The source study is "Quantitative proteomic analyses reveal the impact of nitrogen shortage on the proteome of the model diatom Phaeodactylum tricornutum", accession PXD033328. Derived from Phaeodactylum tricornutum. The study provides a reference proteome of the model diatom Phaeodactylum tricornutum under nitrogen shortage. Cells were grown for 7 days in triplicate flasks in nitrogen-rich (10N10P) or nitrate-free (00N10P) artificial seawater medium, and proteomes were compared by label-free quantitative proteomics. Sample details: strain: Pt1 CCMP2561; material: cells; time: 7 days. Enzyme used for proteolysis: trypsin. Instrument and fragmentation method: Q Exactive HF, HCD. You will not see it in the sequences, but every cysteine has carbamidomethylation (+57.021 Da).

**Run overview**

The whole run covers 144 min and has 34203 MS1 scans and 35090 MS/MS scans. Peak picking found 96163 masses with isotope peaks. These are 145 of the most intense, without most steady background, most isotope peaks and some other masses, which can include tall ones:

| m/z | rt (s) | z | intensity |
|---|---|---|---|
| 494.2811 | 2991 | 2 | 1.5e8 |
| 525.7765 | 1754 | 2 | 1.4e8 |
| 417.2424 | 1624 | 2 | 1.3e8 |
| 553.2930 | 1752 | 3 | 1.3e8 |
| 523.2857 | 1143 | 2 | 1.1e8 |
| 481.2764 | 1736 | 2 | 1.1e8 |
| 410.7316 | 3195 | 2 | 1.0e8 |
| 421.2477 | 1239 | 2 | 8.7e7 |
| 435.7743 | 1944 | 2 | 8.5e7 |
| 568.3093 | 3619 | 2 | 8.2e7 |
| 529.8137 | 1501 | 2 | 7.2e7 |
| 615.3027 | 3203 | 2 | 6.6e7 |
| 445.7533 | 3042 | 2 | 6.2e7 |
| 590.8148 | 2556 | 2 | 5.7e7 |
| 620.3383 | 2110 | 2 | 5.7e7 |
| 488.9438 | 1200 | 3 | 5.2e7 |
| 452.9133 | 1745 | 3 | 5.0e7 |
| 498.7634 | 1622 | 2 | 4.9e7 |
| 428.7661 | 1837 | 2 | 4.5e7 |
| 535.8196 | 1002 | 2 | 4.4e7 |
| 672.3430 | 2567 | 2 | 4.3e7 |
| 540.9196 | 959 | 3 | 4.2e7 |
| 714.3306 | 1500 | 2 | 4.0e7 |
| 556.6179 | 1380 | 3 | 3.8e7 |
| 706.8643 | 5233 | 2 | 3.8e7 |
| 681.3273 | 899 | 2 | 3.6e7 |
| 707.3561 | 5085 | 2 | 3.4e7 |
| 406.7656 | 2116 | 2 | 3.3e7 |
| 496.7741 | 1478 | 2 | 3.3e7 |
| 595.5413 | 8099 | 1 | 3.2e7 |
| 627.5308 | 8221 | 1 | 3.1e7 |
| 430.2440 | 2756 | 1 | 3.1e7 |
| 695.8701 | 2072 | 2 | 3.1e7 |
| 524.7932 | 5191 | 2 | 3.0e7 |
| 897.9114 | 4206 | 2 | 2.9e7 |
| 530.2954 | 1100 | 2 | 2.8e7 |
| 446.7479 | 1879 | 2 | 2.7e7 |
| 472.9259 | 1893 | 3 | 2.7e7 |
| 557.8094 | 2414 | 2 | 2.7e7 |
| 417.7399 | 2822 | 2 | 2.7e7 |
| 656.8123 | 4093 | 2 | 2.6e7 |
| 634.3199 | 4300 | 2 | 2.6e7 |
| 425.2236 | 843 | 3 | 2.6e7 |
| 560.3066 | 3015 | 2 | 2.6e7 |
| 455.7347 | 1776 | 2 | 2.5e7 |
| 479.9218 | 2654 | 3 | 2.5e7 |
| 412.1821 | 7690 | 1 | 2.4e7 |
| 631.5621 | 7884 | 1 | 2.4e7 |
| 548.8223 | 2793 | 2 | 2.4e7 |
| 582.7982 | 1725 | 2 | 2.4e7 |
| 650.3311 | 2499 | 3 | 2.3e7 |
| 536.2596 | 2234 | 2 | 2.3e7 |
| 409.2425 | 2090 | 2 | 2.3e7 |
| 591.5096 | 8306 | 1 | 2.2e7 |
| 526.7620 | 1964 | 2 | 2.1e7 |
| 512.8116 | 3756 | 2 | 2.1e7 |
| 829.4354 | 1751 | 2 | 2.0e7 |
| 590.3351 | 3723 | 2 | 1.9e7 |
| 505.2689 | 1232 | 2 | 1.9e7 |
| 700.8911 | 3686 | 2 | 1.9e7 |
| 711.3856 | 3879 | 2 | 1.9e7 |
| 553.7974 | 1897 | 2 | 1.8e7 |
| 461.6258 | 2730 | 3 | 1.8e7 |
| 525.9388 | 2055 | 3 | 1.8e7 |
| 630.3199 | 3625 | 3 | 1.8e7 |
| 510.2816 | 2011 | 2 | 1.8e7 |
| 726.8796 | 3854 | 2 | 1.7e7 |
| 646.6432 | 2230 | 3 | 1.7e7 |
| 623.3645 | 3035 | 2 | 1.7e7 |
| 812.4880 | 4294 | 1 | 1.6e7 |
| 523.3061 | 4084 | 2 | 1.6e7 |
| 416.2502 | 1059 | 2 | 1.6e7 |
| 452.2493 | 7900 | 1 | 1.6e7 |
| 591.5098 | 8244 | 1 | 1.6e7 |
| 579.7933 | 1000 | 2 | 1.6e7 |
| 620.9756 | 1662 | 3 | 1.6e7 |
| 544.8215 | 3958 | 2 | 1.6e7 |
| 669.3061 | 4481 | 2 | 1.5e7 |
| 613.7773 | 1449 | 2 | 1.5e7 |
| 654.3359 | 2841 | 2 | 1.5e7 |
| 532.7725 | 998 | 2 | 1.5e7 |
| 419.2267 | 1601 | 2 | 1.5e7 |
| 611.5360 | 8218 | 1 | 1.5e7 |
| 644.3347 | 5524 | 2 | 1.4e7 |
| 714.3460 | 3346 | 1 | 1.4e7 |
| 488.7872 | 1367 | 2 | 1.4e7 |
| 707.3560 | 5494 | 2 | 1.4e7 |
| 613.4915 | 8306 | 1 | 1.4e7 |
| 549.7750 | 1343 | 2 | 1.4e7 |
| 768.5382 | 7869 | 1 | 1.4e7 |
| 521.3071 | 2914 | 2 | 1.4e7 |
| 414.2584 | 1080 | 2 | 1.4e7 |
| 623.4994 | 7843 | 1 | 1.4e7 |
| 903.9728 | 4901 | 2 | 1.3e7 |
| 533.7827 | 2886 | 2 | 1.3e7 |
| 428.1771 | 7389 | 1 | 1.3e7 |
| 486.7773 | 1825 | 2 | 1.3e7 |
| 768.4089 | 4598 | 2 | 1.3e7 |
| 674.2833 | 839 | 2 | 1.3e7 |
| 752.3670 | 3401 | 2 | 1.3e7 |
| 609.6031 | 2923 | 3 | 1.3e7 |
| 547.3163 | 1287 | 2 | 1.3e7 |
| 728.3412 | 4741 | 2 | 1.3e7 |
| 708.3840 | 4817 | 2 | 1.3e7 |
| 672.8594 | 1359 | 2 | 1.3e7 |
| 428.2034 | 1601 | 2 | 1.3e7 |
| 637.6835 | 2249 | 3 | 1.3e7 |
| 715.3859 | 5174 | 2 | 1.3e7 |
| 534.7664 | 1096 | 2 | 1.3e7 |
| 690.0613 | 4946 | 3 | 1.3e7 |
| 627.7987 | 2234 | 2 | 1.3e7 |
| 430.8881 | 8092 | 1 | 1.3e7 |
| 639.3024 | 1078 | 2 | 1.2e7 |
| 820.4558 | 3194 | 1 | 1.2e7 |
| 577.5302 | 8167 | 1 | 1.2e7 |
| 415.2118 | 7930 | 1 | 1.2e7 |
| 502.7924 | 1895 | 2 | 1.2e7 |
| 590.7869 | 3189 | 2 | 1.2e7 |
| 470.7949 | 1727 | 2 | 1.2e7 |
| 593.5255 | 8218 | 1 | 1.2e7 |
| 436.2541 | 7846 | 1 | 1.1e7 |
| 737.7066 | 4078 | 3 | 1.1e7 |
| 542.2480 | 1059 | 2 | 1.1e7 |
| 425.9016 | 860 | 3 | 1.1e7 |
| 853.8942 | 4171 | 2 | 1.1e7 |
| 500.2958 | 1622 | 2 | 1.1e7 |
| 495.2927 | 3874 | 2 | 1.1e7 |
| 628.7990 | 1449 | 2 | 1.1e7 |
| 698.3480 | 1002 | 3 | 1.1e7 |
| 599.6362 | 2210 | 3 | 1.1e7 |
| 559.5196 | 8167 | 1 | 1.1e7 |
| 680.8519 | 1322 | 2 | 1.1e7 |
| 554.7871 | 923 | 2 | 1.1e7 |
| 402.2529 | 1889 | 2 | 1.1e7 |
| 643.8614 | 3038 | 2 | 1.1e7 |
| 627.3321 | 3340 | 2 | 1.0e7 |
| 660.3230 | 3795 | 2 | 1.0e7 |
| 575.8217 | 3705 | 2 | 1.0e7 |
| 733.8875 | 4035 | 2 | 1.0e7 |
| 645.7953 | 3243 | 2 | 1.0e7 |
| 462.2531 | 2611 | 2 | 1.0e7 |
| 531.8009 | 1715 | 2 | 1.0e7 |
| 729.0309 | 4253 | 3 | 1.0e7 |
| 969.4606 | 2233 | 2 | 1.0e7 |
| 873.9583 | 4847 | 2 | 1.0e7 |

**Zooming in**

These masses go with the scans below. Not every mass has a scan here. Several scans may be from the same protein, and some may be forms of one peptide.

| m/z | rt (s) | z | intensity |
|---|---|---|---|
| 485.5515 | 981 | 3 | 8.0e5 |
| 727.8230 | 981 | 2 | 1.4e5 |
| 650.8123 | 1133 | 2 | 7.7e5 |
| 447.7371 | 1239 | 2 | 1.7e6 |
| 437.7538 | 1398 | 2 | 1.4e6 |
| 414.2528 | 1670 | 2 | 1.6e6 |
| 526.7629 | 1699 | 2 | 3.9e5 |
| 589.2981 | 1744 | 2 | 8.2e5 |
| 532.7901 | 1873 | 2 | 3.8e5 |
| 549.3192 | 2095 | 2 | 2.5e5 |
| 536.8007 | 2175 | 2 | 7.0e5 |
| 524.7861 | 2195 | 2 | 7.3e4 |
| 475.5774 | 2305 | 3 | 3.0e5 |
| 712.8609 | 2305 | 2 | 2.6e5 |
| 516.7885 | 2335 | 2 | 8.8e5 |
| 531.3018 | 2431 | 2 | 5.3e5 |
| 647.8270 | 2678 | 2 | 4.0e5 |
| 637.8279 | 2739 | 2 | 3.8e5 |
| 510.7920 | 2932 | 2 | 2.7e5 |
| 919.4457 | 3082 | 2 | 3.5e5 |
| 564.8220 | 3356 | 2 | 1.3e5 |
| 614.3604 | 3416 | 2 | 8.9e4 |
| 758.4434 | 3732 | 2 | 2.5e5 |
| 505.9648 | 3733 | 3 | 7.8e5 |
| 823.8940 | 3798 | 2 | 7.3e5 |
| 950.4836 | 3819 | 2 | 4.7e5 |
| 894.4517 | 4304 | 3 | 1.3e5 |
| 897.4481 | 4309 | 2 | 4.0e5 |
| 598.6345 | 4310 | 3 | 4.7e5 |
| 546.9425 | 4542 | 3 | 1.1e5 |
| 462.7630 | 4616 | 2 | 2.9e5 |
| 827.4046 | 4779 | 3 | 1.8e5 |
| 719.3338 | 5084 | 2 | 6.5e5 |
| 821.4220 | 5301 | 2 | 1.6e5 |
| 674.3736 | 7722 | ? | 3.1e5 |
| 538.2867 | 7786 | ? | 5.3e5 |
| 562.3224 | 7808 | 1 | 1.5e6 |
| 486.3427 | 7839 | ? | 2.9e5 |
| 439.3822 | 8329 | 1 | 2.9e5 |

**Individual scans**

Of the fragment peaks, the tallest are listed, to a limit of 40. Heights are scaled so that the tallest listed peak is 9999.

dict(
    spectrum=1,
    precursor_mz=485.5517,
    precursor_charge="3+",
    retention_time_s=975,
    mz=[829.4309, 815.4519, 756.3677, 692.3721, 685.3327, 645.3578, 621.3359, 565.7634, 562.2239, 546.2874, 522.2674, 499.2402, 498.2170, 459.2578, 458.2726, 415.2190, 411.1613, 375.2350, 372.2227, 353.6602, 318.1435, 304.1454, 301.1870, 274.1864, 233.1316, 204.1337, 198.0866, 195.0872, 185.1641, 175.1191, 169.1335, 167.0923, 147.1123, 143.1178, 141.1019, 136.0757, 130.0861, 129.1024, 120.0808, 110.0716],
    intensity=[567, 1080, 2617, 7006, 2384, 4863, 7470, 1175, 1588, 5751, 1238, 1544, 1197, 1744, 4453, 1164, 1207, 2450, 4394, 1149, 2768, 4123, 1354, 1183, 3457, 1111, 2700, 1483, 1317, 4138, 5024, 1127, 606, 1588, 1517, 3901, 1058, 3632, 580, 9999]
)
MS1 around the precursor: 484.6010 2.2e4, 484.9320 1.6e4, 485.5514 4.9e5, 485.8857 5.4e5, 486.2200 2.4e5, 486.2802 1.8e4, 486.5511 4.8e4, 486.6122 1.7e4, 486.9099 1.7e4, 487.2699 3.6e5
Ranked matches:
1) M[Oxidation]LDEGHAYM[Oxidation]TVR, high
Source protein: Uncharacterized protein (PHATRDRAFT_48686, B7G7D1)
Matched peaks: 110.0716 immonium H, 136.0757 immonium Y, 175.1191 y1, 233.1316 a2, 274.1864 y2, 375.2350 y3, 458.2726 y4-64, 498.2170 b5-64, 522.2674 y4, 562.2239 b5, 621.3359 y5-64, 685.3327 y5, 692.3721 y6-64, 756.3677 y6, 829.4309 y7-64

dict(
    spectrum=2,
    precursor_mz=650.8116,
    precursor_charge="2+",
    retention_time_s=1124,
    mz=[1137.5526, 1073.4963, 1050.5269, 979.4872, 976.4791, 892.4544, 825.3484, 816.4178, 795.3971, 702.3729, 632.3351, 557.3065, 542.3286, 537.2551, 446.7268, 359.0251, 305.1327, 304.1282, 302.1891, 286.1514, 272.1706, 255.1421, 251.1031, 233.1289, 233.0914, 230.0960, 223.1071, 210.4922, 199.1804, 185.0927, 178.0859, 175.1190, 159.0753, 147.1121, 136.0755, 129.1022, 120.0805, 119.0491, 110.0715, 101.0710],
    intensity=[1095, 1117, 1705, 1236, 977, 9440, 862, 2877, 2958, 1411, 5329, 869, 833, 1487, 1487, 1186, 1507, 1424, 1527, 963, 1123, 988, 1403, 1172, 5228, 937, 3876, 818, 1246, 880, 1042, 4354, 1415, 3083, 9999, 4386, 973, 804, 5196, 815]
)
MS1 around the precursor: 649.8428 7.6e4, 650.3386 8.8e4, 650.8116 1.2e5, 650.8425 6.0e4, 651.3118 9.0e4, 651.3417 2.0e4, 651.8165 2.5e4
Ranked matches:
1) YSASPYGTTTPR, high
Source protein: Peptidase S59 domain-containing protein (PTTT1_LOCUS11406, A0A8J9T8E7)
Matched peaks: 136.0755 immonium Y, 159.0753 int(SA), 175.1190 y1, 185.0927 int(SP), 223.1071 a2, 233.0914 b2-18, 251.1031 b2, 255.1421 y2-17, 272.1706 y2, 304.1282 b3-18, 446.7268 y8^2, 557.3065 y5-18, 632.3351 y6, 795.3971 y7, 892.4544 y8, 979.4872 y9, 1050.5269 y10, 1137.5526 y11

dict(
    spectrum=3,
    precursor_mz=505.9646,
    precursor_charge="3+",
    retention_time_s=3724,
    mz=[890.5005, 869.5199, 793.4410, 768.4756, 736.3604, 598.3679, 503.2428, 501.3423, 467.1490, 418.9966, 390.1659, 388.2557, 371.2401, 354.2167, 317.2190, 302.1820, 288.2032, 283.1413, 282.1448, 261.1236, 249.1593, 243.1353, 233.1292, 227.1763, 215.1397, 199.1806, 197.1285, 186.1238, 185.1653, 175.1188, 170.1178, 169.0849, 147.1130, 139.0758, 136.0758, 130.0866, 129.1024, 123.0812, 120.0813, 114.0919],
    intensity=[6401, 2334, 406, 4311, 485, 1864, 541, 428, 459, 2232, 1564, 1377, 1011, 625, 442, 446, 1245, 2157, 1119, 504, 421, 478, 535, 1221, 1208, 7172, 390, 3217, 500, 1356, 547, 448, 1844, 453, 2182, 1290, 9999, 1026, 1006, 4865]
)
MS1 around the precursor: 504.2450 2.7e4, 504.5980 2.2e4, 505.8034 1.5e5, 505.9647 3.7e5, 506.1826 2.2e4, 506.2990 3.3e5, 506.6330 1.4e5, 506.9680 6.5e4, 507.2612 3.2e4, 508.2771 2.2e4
Ranked matches:
1) LIVDGKPYELAGLK, high
Source protein: DUF6824 domain-containing protein (PHATRDRAFT_47283, B7G3V0)
Matched peaks: 129.1024 y1-18, 130.0866 y1-17, 136.0758 immonium Y, 147.1130 y1, 199.1806 a2, 227.1763 b2, 317.2190 y3, 388.2557 y4, 390.1659 int(PYE), 501.3423 y5, 793.4410 y7, 890.5005 y8

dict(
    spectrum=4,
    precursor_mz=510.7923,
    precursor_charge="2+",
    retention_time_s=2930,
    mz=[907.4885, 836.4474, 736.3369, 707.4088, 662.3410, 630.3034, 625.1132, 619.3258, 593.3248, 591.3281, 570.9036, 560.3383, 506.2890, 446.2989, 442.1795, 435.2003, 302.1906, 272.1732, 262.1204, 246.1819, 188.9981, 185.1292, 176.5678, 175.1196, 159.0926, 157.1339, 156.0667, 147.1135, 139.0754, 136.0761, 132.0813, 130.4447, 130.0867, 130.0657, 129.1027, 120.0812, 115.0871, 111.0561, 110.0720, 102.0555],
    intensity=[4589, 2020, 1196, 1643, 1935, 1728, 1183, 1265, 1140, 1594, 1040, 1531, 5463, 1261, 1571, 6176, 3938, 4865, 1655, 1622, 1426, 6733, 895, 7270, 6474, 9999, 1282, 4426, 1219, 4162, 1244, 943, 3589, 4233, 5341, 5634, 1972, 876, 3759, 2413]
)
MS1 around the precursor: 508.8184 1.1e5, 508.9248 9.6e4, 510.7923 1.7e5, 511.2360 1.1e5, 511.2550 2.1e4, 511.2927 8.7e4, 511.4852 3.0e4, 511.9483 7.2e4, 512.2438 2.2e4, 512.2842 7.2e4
Ranked matches:
1) IAEFNSLVK, high
Source protein: PDZ domain-containing protein (PTTT1_LOCUS8290, A0A8J9SZZ3)
Matched peaks: 102.0555 immonium E, 120.0812 immonium F, 129.1027 y1-18, 130.0867 y1-17, 147.1135 y1, 157.1339 a2, 185.1292 b2, 246.1819 y2, 446.2989 y4, 560.3383 y5, 707.4088 y6, 836.4474 y7, 907.4885 y8

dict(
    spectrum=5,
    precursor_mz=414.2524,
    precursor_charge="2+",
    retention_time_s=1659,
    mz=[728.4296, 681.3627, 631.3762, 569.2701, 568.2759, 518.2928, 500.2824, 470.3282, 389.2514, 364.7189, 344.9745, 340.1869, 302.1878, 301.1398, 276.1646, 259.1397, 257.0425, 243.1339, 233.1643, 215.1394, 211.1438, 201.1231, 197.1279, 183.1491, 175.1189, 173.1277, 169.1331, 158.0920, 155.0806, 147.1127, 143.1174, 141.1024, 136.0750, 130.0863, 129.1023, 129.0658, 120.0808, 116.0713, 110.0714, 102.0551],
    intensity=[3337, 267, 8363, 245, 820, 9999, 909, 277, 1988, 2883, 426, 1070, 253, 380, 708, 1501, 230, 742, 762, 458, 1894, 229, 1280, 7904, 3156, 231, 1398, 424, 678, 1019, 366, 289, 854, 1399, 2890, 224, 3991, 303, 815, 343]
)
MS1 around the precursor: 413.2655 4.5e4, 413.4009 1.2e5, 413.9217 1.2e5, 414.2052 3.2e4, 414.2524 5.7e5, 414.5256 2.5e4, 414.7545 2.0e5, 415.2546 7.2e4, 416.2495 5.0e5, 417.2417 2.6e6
Ranked matches:
1) VPIEITR, high
Source protein: Uncharacterized protein (PHATRDRAFT_48404, B7G707)
Matched peaks: 102.0551 immonium E, 158.0920 y1-17, 169.1331 a2, 175.1189 y1, 183.1491 int(PI-28), 197.1279 b2, 211.1438 int(PI), 215.1394 int(IT), 243.1339 int(IE), 259.1397 y2-17, 276.1646 y2, 340.1869 int(PIE), 364.7189 y6^2, 389.2514 y3, 500.2824 y4-18, 518.2928 y4, 631.3762 y5, 728.4296 y6

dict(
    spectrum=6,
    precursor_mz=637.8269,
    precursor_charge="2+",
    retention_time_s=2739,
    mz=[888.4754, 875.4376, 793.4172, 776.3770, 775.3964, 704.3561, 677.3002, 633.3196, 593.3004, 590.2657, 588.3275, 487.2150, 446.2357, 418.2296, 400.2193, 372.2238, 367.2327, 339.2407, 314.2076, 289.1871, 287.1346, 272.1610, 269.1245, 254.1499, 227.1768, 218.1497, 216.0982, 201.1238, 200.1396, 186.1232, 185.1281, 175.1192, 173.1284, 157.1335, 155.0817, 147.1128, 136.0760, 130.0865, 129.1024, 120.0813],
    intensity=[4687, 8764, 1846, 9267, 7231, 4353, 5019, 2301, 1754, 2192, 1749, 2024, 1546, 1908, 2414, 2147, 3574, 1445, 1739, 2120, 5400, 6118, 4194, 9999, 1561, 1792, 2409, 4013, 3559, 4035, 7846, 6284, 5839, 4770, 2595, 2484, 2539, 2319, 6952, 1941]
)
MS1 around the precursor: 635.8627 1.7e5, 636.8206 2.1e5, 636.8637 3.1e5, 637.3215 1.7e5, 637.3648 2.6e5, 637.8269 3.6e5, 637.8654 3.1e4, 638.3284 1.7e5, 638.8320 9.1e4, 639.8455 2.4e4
Ranked matches:
1) ATNIVVSGGWDR, high
Source protein: Uncharacterized protein (PHATRDRAFT_24439, B7FNW4)
Matched peaks: 155.0817 b2-18, 175.1192 y1, 269.1245 b3-18, 287.1346 b3, 372.2238 a4, 400.2193 b4, 590.2657 y5, 593.3004 y11-18^2, 677.3002 y6, 875.4376 y8
Probable second peptide in the scan: LASILAATNEAAK (2+), giving 147.1128 y1, 185.1281 b2, 218.1497 y2, 272.1610 b3, 289.1871 y3, 418.2296 y4, 633.3196 y6, 704.3561 y7, 775.3964 y8, 888.4754 y9

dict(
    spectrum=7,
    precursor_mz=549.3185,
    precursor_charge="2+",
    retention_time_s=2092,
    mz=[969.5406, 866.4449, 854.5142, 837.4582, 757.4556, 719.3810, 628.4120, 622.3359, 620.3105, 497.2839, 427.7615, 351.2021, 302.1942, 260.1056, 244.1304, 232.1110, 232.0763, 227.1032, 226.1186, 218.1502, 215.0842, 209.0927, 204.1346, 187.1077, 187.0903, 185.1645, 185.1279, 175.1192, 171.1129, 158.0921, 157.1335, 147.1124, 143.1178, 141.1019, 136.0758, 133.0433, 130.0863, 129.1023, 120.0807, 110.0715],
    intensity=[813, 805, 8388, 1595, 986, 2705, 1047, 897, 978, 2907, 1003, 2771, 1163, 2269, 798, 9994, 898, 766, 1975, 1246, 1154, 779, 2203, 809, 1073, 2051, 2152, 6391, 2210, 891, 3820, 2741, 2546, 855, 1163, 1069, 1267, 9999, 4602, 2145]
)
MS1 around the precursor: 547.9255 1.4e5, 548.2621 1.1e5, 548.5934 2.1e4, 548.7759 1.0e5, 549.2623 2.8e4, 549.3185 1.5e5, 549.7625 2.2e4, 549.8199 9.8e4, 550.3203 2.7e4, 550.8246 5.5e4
Ranked matches:
1) KDPENLLLR, high
Source protein: Uncharacterized protein (PHATRDRAFT_48686, B7G7D1)
Matched peaks: 158.0921 y1-17, 175.1192 y1, 226.1186 b2-18, 227.1032 b2-17, 244.1304 b2, 427.7615 y7^2, 628.4120 y5, 757.4556 y6, 854.5142 y7, 969.5406 y8

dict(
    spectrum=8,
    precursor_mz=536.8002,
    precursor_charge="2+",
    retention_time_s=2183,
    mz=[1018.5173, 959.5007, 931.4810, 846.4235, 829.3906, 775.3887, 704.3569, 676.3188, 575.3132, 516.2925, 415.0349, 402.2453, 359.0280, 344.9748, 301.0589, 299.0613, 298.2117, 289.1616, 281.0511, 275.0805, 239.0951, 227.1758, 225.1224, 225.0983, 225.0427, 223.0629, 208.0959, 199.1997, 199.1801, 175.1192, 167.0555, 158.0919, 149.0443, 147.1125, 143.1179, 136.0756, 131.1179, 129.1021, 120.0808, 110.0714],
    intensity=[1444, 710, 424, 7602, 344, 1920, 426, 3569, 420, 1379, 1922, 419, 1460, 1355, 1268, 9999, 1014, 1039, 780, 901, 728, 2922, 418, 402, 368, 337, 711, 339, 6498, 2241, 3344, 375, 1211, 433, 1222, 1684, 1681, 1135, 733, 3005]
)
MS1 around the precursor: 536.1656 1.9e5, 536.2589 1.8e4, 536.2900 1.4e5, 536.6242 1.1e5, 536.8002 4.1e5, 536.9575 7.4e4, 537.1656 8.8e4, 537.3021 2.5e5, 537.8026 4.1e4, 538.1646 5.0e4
Ranked matches:
1) IIAVCNIGGR, high
Source protein: 60S ribosomal protein L23 (rpl14, B7GDH3)
Matched peaks: 158.0919 y1-17, 175.1192 y1, 199.1801 a2, 227.1758 b2, 275.0805 int(CN), 289.1616 y3, 298.2117 b3, 402.2453 y4, 516.2925 y5, 676.3188 y6, 775.3887 y7, 829.3906 y8-17, 846.4235 y8, 959.5007 y9

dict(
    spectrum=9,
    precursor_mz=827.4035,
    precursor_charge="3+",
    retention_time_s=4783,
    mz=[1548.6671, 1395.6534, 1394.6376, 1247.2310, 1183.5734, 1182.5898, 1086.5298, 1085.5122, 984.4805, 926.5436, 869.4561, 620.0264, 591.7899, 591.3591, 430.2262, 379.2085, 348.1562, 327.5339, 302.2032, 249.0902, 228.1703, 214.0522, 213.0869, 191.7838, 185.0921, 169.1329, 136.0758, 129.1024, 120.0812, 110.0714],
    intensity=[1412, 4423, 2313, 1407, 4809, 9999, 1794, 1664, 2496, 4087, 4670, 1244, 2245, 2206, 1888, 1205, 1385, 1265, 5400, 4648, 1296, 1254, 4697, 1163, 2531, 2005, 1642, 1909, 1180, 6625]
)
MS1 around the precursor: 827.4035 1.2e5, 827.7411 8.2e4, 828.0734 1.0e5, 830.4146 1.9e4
Ranked matches:
1) TM[Oxidation]VKPSTEPVPDPTDYDVLFGR, fairly high
Source protein: DUF6824 domain-containing protein (PHATRDRAFT_47283, B7G3V0)
Matched peaks: 120.0812 immonium F, 136.0758 immonium Y, 185.0921 b2-64, 213.0869 int(PD), 228.1703 int(VK), 249.0902 b2, 348.1562 b3, 379.2085 y3, 591.3591 y5, 591.7899 y10^2, 869.4561 y7, 984.4805 y8, 1085.5122 y9, 1086.5298 b10, 1182.5898 y10, 1394.6376 y12

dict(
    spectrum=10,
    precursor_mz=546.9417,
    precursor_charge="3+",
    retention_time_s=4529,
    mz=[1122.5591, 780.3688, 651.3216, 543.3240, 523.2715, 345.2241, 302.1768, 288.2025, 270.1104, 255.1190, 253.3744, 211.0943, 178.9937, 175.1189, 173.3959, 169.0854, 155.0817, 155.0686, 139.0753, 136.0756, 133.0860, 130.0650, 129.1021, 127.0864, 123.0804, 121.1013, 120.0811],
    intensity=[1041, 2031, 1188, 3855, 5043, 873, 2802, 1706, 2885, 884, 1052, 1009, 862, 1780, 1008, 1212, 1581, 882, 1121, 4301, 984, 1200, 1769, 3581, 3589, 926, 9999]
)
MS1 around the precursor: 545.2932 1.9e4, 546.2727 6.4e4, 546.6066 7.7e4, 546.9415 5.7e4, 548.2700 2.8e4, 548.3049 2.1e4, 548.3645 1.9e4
Ranked matches:
1) GPDFVDLLEQPHNR selected as M+2, fairly high
Source protein: GST C-terminal domain-containing protein (PHATR_33342, B5Y512)
Matched peaks: 120.0811 immonium F, 127.0864 a2, 155.0817 b2, 175.1189 y1, 270.1104 b3, 523.2715 y4, 651.3216 y5, 780.3688 y6

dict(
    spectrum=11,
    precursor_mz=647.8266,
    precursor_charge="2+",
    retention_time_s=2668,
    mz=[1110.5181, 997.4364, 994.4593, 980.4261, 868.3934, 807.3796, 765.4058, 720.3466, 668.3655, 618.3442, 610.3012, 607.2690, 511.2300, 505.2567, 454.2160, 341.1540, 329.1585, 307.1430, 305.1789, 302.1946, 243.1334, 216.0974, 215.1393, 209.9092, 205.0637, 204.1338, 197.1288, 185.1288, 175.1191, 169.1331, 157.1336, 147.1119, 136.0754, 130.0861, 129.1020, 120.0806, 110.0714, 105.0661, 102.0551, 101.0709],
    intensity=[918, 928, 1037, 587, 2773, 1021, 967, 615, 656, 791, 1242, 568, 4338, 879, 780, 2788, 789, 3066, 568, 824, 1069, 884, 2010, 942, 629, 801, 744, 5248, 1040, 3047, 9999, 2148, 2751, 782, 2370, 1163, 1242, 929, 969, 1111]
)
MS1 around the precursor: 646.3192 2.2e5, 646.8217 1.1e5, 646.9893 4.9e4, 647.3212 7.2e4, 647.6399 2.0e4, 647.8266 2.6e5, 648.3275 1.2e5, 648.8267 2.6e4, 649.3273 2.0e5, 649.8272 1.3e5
Ranked matches:
1) AILEGSNVGFCK, high
Source protein: Uncharacterized protein (PTTT1_LOCUS37739, A0A8J9T1S9)
Matched peaks: 102.0551 immonium E, 120.0806 immonium F, 129.1020 y1-18, 130.0861 y1-17, 147.1119 y1, 157.1336 a2, 185.1288 b2, 215.1393 int(LE-28), 243.1334 int(LE), 307.1430 y2, 454.2160 y3, 511.2300 y4, 610.3012 y5, 868.3934 y8, 997.4364 y9, 1110.5181 y10

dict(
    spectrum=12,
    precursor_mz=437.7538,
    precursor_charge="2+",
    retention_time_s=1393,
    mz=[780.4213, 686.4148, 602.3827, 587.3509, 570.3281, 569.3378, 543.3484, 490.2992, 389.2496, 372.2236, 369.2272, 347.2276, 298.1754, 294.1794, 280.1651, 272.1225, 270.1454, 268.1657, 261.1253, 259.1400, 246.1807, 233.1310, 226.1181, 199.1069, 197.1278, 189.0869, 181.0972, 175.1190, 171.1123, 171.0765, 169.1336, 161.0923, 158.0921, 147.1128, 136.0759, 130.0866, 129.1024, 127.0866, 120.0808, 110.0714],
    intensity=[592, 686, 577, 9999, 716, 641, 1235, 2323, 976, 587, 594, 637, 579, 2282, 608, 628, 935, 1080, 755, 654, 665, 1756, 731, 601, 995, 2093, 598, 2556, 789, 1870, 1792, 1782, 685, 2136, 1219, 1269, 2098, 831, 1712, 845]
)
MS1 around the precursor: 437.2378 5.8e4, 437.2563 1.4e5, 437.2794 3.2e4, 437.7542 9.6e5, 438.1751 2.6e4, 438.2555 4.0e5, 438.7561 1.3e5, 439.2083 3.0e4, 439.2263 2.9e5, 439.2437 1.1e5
Ranked matches:
1) TSVPTLTR, high
Source protein: Peptidase S59 domain-containing protein (PTTT1_LOCUS11406, A0A8J9T8E7)
Matched peaks: 158.0921 y1-17, 161.0923 a2, 169.1336 int(VP-28), 171.0765 b2-18, 171.1123 int(PT-28), 175.1190 y1, 181.0972 int(PT-18), 189.0869 b2, 197.1278 int(VP), 199.1069 int(PT), 259.1400 y2-17, 270.1454 b3-18, 280.1651 int(VPT-18), 294.1794 y5^2, 298.1754 int(VPT), 372.2236 y3-17, 389.2496 y3, 490.2992 y4, 569.3378 y5-18, 570.3281 y5-17, 587.3509 y5, 686.4148 y6

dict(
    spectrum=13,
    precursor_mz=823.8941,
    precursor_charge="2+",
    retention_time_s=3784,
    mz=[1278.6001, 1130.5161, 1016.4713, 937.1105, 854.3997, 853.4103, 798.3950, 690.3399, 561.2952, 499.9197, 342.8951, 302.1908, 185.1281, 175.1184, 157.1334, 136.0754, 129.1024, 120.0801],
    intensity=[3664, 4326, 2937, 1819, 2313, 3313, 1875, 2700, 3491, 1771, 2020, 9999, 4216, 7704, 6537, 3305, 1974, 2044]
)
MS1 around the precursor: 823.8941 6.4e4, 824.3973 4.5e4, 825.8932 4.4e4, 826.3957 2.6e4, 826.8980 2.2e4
Ranked matches:
1) ALGQFNYYEGTIDR, high
Source protein: ENTH domain-containing protein (PTTT1_LOCUS5880, A0A8J9T609)
Matched peaks: 120.0801 immonium F, 136.0754 immonium Y, 157.1334 a2, 175.1184 y1, 185.1281 b2, 561.2952 y5, 690.3399 y6, 853.4103 y7, 1016.4713 y8, 1130.5161 y9

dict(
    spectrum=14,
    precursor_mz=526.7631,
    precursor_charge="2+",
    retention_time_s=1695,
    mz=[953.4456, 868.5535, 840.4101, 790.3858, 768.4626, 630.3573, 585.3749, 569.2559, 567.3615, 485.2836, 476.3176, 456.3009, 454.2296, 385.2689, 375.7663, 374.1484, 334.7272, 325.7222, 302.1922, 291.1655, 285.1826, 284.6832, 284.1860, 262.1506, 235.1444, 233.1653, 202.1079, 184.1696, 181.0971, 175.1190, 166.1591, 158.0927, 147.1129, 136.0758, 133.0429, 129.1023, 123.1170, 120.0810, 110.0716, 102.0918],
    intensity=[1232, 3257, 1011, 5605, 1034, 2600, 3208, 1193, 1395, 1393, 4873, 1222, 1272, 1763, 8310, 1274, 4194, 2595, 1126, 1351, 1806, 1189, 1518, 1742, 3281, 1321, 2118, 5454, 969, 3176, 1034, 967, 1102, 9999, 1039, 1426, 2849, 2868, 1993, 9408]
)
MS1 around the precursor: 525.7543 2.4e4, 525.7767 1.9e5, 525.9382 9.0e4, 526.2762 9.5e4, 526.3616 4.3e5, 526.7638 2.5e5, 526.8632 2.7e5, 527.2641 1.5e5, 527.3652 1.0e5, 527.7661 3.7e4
Ranked matches:
1) VYCNVLER, high
Source protein: SET domain-containing protein (PHATRDRAFT_bd1764, B7S4G9)
Matched peaks: 133.0429 immonium C(cam), 136.0758 immonium Y, 158.0927 y1-17, 175.1190 y1, 235.1444 a2, 374.1484 int(CNV), 630.3573 y5, 790.3858 y6, 953.4456 y7
Probable second peptide in the scan: LPGTIDYSGK (2+), giving 147.1129 y1, 291.1655 y3, 454.2296 y4, 569.2559 y5, 840.4101 y8

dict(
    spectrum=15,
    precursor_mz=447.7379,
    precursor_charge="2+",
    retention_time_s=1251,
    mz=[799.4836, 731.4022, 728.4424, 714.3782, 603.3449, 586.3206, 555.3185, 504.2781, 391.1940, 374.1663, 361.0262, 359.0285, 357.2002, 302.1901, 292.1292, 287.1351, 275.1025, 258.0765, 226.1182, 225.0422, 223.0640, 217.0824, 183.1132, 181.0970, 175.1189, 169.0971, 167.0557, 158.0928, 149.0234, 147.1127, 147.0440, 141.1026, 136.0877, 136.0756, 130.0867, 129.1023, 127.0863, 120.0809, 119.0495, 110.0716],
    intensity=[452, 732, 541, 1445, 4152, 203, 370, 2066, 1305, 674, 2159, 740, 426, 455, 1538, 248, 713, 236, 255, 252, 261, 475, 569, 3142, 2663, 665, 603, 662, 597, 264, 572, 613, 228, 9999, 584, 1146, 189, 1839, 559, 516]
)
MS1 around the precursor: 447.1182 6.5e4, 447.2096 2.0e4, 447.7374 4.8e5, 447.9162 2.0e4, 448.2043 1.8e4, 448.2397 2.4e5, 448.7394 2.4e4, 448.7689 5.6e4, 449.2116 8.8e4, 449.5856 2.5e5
Ranked matches:
1) YQVLSER, high
Source protein: DUF6824 domain-containing protein (PHATRDRAFT_47283, B7G3V0)
Matched peaks: 136.0756 immonium Y, 158.0928 y1-17, 175.1189 y1, 217.0824 int(SE), 275.1025 b2-17, 287.1351 y2-17, 292.1292 b2, 357.2002 y6-18^2, 374.1663 b3-17, 391.1940 b3, 504.2781 b4, 586.3206 y5-17, 603.3449 y5, 714.3782 y6-17, 731.4022 y6

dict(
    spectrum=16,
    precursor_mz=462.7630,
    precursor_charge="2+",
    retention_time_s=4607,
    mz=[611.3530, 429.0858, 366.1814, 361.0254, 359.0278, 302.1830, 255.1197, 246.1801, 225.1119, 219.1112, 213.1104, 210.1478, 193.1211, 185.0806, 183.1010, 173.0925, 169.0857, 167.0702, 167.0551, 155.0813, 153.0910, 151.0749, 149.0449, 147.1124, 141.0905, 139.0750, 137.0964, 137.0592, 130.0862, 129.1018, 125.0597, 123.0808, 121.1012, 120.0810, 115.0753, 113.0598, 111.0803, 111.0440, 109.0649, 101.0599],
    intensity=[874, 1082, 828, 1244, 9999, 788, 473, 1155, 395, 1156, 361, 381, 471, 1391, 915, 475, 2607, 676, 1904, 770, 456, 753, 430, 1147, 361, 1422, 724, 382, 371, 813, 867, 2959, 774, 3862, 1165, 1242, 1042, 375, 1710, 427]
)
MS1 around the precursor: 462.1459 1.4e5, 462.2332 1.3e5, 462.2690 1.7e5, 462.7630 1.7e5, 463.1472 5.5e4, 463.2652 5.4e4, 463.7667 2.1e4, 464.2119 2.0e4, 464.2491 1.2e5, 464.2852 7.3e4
Ranked matches:
1) EALFAFVK, fairly high
Source protein: SET domain-containing protein (PHATRDRAFT_bd1764, B7S4G9)
Matched peaks: 120.0810 immonium F, 129.1018 y1-18, 130.0862 y1-17, 147.1124 y1, 173.0925 a2, 246.1801 y2, 611.3530 y5

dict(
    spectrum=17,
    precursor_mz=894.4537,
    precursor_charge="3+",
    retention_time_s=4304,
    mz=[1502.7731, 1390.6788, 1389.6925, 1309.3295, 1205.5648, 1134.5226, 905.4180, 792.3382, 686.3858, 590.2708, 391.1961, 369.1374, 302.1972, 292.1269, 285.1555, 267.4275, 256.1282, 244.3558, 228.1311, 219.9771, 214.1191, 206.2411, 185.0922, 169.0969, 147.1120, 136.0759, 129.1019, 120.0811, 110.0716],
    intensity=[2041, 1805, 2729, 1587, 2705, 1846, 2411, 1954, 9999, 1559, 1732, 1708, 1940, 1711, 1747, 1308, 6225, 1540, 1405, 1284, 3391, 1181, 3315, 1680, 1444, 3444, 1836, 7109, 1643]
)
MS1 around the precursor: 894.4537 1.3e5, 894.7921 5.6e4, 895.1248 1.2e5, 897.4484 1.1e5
Ranked matches:
1) SPAYELYQQVIGSGEASSKPQSQVK, fairly high
Source protein: Peptidase S59 domain-containing protein (PTTT1_LOCUS11406, A0A8J9T8E7)
Matched peaks: 129.1019 y1-18, 136.0759 immonium Y, 147.1120 y1, 169.0969 int(PA), 185.0922 b2, 228.1311 a3, 256.1282 b3, 292.1269 int(YQ), 686.3858 y6, 1389.6925 y14, 1502.7731 y15

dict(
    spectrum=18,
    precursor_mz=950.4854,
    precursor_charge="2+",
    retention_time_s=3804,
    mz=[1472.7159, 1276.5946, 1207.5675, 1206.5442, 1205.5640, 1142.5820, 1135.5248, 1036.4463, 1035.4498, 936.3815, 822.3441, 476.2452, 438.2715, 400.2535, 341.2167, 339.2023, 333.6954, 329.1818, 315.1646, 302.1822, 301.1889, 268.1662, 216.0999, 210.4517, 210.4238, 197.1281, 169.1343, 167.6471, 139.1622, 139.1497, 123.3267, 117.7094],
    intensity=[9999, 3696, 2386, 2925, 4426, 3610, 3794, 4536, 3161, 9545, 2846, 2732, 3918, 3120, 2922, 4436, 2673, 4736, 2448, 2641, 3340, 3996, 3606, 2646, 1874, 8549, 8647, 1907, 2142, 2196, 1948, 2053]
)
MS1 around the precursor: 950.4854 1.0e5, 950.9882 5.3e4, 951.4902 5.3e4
Ranked matches:
1) VSAGLPVAAVVNCADNSGAK, fairly high
Source protein: 60S ribosomal protein L23 (rpl14, B7GDH3)
Matched peaks: 216.0999 int(SAG), 268.1662 int(GLP), 315.1646 b4, 329.1818 int(SAGL), 339.2023 int(AGLP), 341.2167 int(VAAV), 438.2715 int(PVAAV), 476.2452 y5, 822.3441 y8, 936.3815 y9, 1035.4498 y10, 1205.5640 y12, 1276.5946 y13, 1472.7159 y15

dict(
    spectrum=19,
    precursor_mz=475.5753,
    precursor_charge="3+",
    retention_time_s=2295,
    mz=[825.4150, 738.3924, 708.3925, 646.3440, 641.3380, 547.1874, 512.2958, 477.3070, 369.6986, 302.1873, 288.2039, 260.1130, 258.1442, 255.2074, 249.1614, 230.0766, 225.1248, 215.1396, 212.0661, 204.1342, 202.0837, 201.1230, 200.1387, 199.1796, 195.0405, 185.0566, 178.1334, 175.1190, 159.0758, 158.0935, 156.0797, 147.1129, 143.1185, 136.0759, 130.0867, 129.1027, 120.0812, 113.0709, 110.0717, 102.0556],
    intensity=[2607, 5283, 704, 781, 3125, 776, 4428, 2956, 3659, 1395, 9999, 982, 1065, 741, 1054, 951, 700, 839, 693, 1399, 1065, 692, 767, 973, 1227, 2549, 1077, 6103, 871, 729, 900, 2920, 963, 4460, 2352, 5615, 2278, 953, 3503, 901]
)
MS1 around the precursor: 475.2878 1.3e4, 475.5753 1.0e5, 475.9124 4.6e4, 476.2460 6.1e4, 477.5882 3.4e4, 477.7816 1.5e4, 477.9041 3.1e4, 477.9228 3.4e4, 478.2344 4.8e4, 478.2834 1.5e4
Ranked matches:
1) DNSGLLSPESHLR, high
Source protein: Peptidase S59 domain-containing protein (PTTT1_LOCUS11406, A0A8J9T8E7)
Matched peaks: 102.0556 immonium E, 110.0717 immonium H, 158.0935 y1-17, 175.1190 y1, 201.1230 int(LS), 202.0837 a2, 212.0661 b2-18, 230.0766 b2, 258.1442 int(SGL), 288.2039 y2, 369.6986 y6^2, 512.2958 y4, 641.3380 y5, 646.3440 y12-18^2, 738.3924 y6, 825.4150 y7

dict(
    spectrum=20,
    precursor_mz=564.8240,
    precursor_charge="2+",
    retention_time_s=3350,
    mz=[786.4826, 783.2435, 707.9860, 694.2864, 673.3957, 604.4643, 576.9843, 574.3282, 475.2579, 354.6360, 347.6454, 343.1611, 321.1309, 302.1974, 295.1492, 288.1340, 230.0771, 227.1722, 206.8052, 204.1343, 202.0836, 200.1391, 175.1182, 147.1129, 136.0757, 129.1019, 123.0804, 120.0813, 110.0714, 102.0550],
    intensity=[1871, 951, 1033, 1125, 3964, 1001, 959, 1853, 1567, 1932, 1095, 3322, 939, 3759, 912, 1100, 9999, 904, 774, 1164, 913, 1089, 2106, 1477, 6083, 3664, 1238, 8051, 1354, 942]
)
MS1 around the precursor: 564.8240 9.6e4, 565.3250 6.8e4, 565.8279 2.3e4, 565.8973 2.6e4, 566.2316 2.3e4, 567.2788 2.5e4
Ranked matches:
1) DNLLVVATAGR, high
Source protein: Uncharacterized protein (PHATRDRAFT_24439, B7FNW4)
Matched peaks: 175.1182 y1, 202.0836 a2, 230.0771 b2, 343.1611 b3, 475.2579 y5, 574.3282 y6, 673.3957 y7, 786.4826 y8

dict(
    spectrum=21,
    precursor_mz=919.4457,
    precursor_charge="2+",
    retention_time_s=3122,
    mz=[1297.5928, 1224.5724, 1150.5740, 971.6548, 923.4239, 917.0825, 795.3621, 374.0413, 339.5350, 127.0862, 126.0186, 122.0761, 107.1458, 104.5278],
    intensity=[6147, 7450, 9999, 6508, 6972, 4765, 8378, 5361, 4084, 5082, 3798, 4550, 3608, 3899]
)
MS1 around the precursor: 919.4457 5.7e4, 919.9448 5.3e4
Ranked matches:
1) IPDTNFNLQGSYQQGR, low
Source protein: Uncharacterized protein (PTTT1_LOCUS23525, A0A8J9X434), if the peptide is right
Matched peaks: 795.3621 y7, 923.4239 y8, 1150.5740 y10

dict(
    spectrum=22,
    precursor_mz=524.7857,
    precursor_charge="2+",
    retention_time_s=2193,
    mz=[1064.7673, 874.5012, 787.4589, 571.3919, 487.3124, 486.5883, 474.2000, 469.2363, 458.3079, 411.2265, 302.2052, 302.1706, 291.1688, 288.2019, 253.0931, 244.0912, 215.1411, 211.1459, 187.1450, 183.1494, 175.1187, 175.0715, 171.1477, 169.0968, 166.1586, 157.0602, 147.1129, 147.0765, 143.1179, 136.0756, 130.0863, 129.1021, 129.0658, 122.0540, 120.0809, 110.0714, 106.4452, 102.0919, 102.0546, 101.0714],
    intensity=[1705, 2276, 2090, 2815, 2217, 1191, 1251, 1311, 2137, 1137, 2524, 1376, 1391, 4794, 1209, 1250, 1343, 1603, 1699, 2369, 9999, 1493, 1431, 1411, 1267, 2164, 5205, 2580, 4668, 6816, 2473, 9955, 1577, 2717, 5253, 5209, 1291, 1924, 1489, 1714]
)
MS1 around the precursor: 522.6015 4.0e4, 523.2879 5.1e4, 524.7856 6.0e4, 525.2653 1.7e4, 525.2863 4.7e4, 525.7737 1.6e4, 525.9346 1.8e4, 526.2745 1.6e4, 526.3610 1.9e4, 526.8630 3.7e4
Ranked matches:
1) SSSSEIGILR, high
Source protein: Calmodulin (PHATR_1864, B5Y3F9)
Matched peaks: 102.0546 immonium E, 147.0765 a2, 157.0602 b2-18, 175.0715 b2, 175.1187 y1, 244.0912 b3-18, 288.2019 y2, 458.3079 y4, 571.3919 y5, 787.4589 y7, 874.5012 y8

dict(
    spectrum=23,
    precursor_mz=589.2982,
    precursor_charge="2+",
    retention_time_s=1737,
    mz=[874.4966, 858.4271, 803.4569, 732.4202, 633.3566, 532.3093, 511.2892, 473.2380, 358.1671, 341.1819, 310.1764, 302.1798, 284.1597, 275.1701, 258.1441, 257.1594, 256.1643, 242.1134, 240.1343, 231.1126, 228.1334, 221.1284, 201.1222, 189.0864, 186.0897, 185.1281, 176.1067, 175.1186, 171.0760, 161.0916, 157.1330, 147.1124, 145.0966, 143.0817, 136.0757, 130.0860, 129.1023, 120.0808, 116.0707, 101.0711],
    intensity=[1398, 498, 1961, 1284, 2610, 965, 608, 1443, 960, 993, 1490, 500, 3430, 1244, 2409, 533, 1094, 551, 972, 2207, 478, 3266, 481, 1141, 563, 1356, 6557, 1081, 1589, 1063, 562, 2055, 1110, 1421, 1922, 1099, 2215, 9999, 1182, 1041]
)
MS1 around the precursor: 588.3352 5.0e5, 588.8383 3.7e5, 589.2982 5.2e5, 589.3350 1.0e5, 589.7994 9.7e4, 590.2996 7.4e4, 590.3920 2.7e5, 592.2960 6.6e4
Ranked matches:
1) FTAGQTVYYK, fairly high
Source protein: Arf-GAP domain-containing protein (PTTT1_LOCUS2422, A0A8J9SMI8)
Matched peaks: 101.0711 immonium Q, 120.0808 immonium F, 129.1023 y1-18, 130.0860 y1-17, 136.0757 immonium Y, 147.1124 y1, 221.1284 a2, 231.1126 b2-18, 310.1764 y2, 473.2380 y3, 858.4271 y7

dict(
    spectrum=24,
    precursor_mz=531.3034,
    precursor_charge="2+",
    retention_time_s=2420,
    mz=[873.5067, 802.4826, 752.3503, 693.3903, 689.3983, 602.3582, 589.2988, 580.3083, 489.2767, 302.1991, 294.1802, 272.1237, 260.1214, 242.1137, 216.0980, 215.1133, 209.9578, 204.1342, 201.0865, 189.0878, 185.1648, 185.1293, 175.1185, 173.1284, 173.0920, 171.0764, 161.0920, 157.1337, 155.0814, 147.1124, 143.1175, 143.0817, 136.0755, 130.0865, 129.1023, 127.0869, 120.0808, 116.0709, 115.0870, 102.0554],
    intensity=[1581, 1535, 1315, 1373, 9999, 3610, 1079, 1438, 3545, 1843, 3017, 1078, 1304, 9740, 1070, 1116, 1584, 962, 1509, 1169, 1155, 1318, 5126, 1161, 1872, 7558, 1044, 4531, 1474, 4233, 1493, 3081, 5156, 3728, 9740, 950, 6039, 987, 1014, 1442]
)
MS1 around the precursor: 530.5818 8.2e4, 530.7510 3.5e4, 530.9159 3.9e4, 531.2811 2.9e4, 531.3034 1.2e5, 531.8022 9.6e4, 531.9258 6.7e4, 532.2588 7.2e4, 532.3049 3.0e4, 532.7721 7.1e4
Ranked matches:
1) STALSLSAVGR, high
Source protein: Peptidase S59 domain-containing protein (PTTT1_LOCUS11406, A0A8J9T8E7)
Matched peaks: 155.0814 int(TA-18), 157.1337 int(AL-28), 161.0920 a2, 171.0764 b2-18, 173.0920 int(TA), 175.1185 y1, 185.1293 int(AL), 189.0878 b2, 215.1133 y2-17, 242.1137 b3-18, 260.1214 b3, 489.2767 y5, 602.3582 y6, 689.3983 y7, 802.4826 y8, 873.5067 y9

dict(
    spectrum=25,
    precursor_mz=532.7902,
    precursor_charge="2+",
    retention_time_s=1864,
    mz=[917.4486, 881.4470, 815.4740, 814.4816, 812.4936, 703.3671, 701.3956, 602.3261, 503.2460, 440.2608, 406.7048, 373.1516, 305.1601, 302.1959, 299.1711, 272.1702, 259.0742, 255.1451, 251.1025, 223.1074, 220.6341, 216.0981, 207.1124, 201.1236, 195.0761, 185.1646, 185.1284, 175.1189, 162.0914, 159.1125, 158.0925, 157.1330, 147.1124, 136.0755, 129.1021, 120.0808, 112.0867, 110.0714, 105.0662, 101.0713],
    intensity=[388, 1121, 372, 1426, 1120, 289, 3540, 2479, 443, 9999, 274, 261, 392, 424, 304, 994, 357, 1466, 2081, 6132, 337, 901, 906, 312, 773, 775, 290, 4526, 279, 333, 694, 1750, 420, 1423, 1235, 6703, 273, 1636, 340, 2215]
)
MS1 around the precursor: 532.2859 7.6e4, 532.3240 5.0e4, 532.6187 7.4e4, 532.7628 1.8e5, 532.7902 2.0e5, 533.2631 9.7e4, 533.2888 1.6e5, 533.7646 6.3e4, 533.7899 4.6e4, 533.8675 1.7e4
Ranked matches:
1) SYIVAQVER, high
Source protein: Uncharacterized protein (PHATRDRAFT_48404, B7G707)
Matched peaks: 101.0713 immonium Q, 112.0867 immonium R-17, 136.0755 immonium Y, 158.0925 y1-17, 175.1189 y1, 223.1074 a2, 251.1025 b2, 299.1711 int(VAQ), 602.3261 y5, 701.3956 y6, 814.4816 y7

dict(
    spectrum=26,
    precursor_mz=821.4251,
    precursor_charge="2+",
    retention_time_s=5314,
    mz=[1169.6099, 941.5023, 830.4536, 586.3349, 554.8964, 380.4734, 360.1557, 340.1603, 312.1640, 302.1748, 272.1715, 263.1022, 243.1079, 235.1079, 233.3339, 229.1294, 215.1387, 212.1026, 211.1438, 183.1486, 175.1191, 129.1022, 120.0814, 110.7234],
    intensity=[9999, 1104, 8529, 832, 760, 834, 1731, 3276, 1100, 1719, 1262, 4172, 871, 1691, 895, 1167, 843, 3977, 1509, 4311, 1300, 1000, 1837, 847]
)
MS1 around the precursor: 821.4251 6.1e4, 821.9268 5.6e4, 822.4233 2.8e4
Ranked matches:
1) DFPLPNQPFSNLPR, high
Source protein: SET domain-containing protein (PHATRDRAFT_bd1764, B7S4G9)
Matched peaks: 120.0814 immonium F, 175.1191 y1, 183.1486 int(PL-28), 211.1438 int(PL), 212.1026 int(PN), 235.1079 a2, 243.1079 int(NQ), 263.1022 b2, 272.1715 y2, 340.1603 int(PNQ), 360.1557 b3, 586.3349 y5, 830.4536 y7, 1169.6099 y10

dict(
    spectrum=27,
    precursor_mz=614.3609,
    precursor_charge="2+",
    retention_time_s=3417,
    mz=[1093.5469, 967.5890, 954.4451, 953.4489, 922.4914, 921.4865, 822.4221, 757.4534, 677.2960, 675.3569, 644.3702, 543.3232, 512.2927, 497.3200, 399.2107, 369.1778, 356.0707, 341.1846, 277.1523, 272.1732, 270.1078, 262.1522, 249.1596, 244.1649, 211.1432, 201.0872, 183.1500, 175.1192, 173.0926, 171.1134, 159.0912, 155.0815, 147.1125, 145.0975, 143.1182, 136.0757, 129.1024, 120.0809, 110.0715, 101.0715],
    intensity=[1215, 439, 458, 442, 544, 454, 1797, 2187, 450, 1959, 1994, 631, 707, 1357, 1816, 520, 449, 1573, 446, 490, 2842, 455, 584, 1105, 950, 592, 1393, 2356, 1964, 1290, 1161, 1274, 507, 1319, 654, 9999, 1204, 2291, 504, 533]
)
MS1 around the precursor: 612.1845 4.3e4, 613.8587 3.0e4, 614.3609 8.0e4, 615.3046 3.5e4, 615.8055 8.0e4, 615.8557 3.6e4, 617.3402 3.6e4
Ranked matches:
1) TASPILTASLPR selected as M+1, high
Source protein: GST C-terminal domain-containing protein (PHATR_33342, B5Y512)
Matched peaks: 145.0975 a2, 155.0815 b2-18, 173.0926 b2, 175.1192 y1, 272.1732 y2, 543.3232 y5, 644.3702 y6, 757.4534 y7, 967.5890 y9

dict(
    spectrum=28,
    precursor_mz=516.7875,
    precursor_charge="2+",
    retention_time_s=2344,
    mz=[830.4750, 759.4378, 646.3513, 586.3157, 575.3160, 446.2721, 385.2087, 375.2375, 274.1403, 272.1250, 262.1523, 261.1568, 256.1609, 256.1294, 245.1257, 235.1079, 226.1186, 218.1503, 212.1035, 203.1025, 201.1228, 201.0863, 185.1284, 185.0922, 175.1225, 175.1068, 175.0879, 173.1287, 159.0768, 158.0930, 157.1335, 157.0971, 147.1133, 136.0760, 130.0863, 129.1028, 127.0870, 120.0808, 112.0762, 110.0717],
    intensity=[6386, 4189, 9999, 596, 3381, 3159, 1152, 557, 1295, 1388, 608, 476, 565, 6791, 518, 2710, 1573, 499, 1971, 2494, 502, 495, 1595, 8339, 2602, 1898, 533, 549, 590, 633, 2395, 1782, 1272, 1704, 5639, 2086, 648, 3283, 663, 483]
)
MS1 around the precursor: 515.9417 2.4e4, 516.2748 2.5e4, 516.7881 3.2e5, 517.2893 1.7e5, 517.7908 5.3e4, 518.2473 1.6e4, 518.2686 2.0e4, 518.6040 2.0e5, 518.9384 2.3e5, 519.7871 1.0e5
Ranked matches:
1) TTAIAEALSR, high
Source protein: Tubulin alpha chain (PHATRDRAFT_54534, B7G0C3)
Matched peaks: 157.1335 int(AI-28), 158.0930 y1-17, 173.1287 int(LS-28), 175.1068 a2, 185.0922 b2-18, 185.1284 int(AI), 201.0863 int(AE), 201.1228 int(LS), 203.1025 b2, 245.1257 y2-17, 256.1294 b3-18, 262.1523 y2, 272.1250 int(AEA), 274.1403 b3, 375.2375 y3, 385.2087 int(AIAE), 446.2721 y4, 575.3160 y5, 646.3513 y6, 759.4378 y7, 830.4750 y8

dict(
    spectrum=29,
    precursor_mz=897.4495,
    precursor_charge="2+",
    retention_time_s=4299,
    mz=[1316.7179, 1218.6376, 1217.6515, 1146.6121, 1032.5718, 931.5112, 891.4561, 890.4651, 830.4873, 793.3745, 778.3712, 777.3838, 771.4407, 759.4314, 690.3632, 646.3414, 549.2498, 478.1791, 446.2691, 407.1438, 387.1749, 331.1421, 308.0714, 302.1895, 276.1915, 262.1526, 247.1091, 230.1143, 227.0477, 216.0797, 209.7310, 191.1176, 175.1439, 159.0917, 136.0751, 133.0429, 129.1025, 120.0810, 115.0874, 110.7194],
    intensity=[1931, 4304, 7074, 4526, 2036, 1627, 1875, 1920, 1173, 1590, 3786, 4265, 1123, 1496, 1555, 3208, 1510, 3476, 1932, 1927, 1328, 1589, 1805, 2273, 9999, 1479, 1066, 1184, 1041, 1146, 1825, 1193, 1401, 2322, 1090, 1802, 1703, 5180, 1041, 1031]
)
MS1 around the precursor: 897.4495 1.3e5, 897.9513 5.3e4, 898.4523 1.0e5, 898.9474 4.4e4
Compared with scan 28, this peptide measures about 761.32 Da heavier. Shared peaks include scan 28's y2, y4, y6, y7 and y8.
Ranked matches:
1) AVCM[Oxidation]VANTTAIAEALSR, high
Source protein: Tubulin alpha chain (PHATRDRAFT_54534, B7G0C3)
Matched peaks: 133.0429 immonium C(cam), 262.1526 y2, 331.1421 b3, 407.1438 int(VCM[Oxidation]), 446.2691 y4, 478.1791 b4, 646.3414 y6, 759.4314 y7, 830.4873 y8, 931.5112 y9, 1032.5718 y10, 1146.6121 y11, 1217.6515 y12, 1316.7179 y13

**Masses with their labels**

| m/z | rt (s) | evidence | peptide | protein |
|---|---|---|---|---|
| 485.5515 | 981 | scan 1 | M[Oxidation]LDEGHAYM[Oxidation]TVR | Uncharacterized protein (B7G7D1) |
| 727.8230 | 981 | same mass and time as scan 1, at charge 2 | M[Oxidation]LDEGHAYM[Oxidation]TVR | Uncharacterized protein (B7G7D1) |
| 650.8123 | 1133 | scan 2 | YSASPYGTTTPR | Peptidase S59 domain-containing protein (A0A8J9T8E7) |
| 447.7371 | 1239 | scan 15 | YQVLSER | DUF6824 domain-containing protein (B7G3V0) |
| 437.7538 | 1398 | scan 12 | TSVPTLTR | Peptidase S59 domain-containing protein (A0A8J9T8E7) |
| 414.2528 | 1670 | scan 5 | VPIEITR | Uncharacterized protein (B7G707) |
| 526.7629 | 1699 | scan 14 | VYCNVLER | SET domain-containing protein (B7S4G9) |
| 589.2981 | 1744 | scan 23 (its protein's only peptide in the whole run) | FTAGQTVYYK | Arf-GAP domain-containing protein (A0A8J9SMI8) (rests on one peptide) |
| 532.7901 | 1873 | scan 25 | SYIVAQVER | Uncharacterized protein (B7G707) |
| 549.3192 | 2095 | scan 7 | KDPENLLLR | Uncharacterized protein (B7G7D1) |
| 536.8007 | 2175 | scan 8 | IIAVCNIGGR | rpl14 |
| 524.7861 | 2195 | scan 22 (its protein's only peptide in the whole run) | SSSSEIGILR | Calmodulin (B5Y3F9) (rests on one peptide) |
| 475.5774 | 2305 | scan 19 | DNSGLLSPESHLR | Peptidase S59 domain-containing protein (A0A8J9T8E7) |
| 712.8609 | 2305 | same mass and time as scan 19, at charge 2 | DNSGLLSPESHLR | Peptidase S59 domain-containing protein (A0A8J9T8E7) |
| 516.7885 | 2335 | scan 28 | TTAIAEALSR | Tubulin alpha chain (B7G0C3) |
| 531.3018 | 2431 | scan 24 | STALSLSAVGR | Peptidase S59 domain-containing protein (A0A8J9T8E7) |
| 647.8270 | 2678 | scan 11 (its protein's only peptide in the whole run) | AILEGSNVGFCK | Uncharacterized protein (A0A8J9T1S9) (rests on one peptide) |
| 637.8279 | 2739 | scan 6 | ATNIVVSGGWDR | Uncharacterized protein (B7FNW4) |
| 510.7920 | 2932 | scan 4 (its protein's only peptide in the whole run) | IAEFNSLVK | PDZ domain-containing protein (A0A8J9SZZ3) (rests on one peptide) |
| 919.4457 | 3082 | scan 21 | IPDTNFNLQGSYQQGR (uncertain) | Uncharacterized protein (A0A8J9X434), if the peptide is right |
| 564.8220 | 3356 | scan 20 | DNLLVVATAGR | Uncharacterized protein (B7FNW4) |
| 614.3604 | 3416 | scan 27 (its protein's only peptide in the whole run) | TASPILTASLPR selected as M+1 | GST C-terminal domain-containing protein (B5Y512) (rests on one peptide) |
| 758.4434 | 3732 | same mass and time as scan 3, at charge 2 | LIVDGKPYELAGLK | DUF6824 domain-containing protein (B7G3V0) |
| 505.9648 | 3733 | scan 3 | LIVDGKPYELAGLK | DUF6824 domain-containing protein (B7G3V0) |
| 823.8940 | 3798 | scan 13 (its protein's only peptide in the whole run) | ALGQFNYYEGTIDR | ENTH domain-containing protein (A0A8J9T609) (rests on one peptide) |
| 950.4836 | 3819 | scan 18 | VSAGLPVAAVVNCADNSGAK | rpl14 |
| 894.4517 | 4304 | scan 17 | SPAYELYQQVIGSGEASSKPQSQVK | Peptidase S59 domain-containing protein (A0A8J9T8E7) |
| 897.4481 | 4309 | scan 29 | AVCM[Oxidation]VANTTAIAEALSR | Tubulin alpha chain (B7G0C3) |
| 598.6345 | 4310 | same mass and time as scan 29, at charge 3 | AVCM[Oxidation]VANTTAIAEALSR | Tubulin alpha chain (B7G0C3) |
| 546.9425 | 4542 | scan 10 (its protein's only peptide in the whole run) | GPDFVDLLEQPHNR selected as M+2 | GST C-terminal domain-containing protein (B5Y512) (rests on one peptide) |
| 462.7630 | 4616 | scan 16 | EALFAFVK | SET domain-containing protein (B7S4G9) |
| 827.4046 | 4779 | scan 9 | TM[Oxidation]VKPSTEPVPDPTDYDVLFGR | DUF6824 domain-containing protein (B7G3V0) |
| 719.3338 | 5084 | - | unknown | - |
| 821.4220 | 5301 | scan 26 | DFPLPNQPFSNLPR | SET domain-containing protein (B7S4G9) |
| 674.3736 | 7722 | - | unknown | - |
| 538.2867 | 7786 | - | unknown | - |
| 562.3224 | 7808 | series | probably a PEG-type polymer or detergent, one of a series with steps of C2H4O | - |
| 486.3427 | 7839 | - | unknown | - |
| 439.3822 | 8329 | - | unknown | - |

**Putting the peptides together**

- Scans 1 and 7: 2 peptides of Uncharacterized protein (PHATRDRAFT_48686, B7G7D1). These scans cover residues 57-68 and 226-234 of its 351 residues.
- Scans 2, 12, 17, 19 and 24: 5 peptides of Peptidase S59 domain-containing protein (PTTT1_LOCUS11406, A0A8J9T8E7). These scans cover residues 606-617, 635-658, 746-770 and 775-782 of its 1690 residues.
- Scans 3, 9 and 15: 3 peptides of DUF6824 domain-containing protein (PHATRDRAFT_47283, B7G3V0). These scans cover residues 116-129, 151-157 and 342-363 of its 743 residues.
- Scans 5 and 25: 2 peptides of Uncharacterized protein (PHATRDRAFT_48404, B7G707). These scans cover residues 118-126 and 305-311 of its 520 residues.
- Scans 6 and 20: 2 peptides of Uncharacterized protein (PHATRDRAFT_24439, B7FNW4). These scans cover residues 137-148 and 177-187 of its 357 residues.
- Scans 8 and 18: 2 peptides of 60S ribosomal protein L23 (rpl14, B7GDH3). These scans cover residues 19-38 and 42-51 of its 143 residues.
- Scans 10 and 27: 2 peptides of GST C-terminal domain-containing protein (PHATR_33342, B5Y512). These scans cover residues 4-15 and 353-366 of its 371 residues.
- Scans 14, 16 and 26: 3 peptides of SET domain-containing protein (PHATRDRAFT_bd1764, B7S4G9). These scans cover residues 274-295 and 609-616 of its 720 residues.
- Scans 28 and 29: 2 peptides of Tubulin alpha chain (PHATRDRAFT_54534, B7G0C3). These scans cover residues 374-390 of its 451 residues.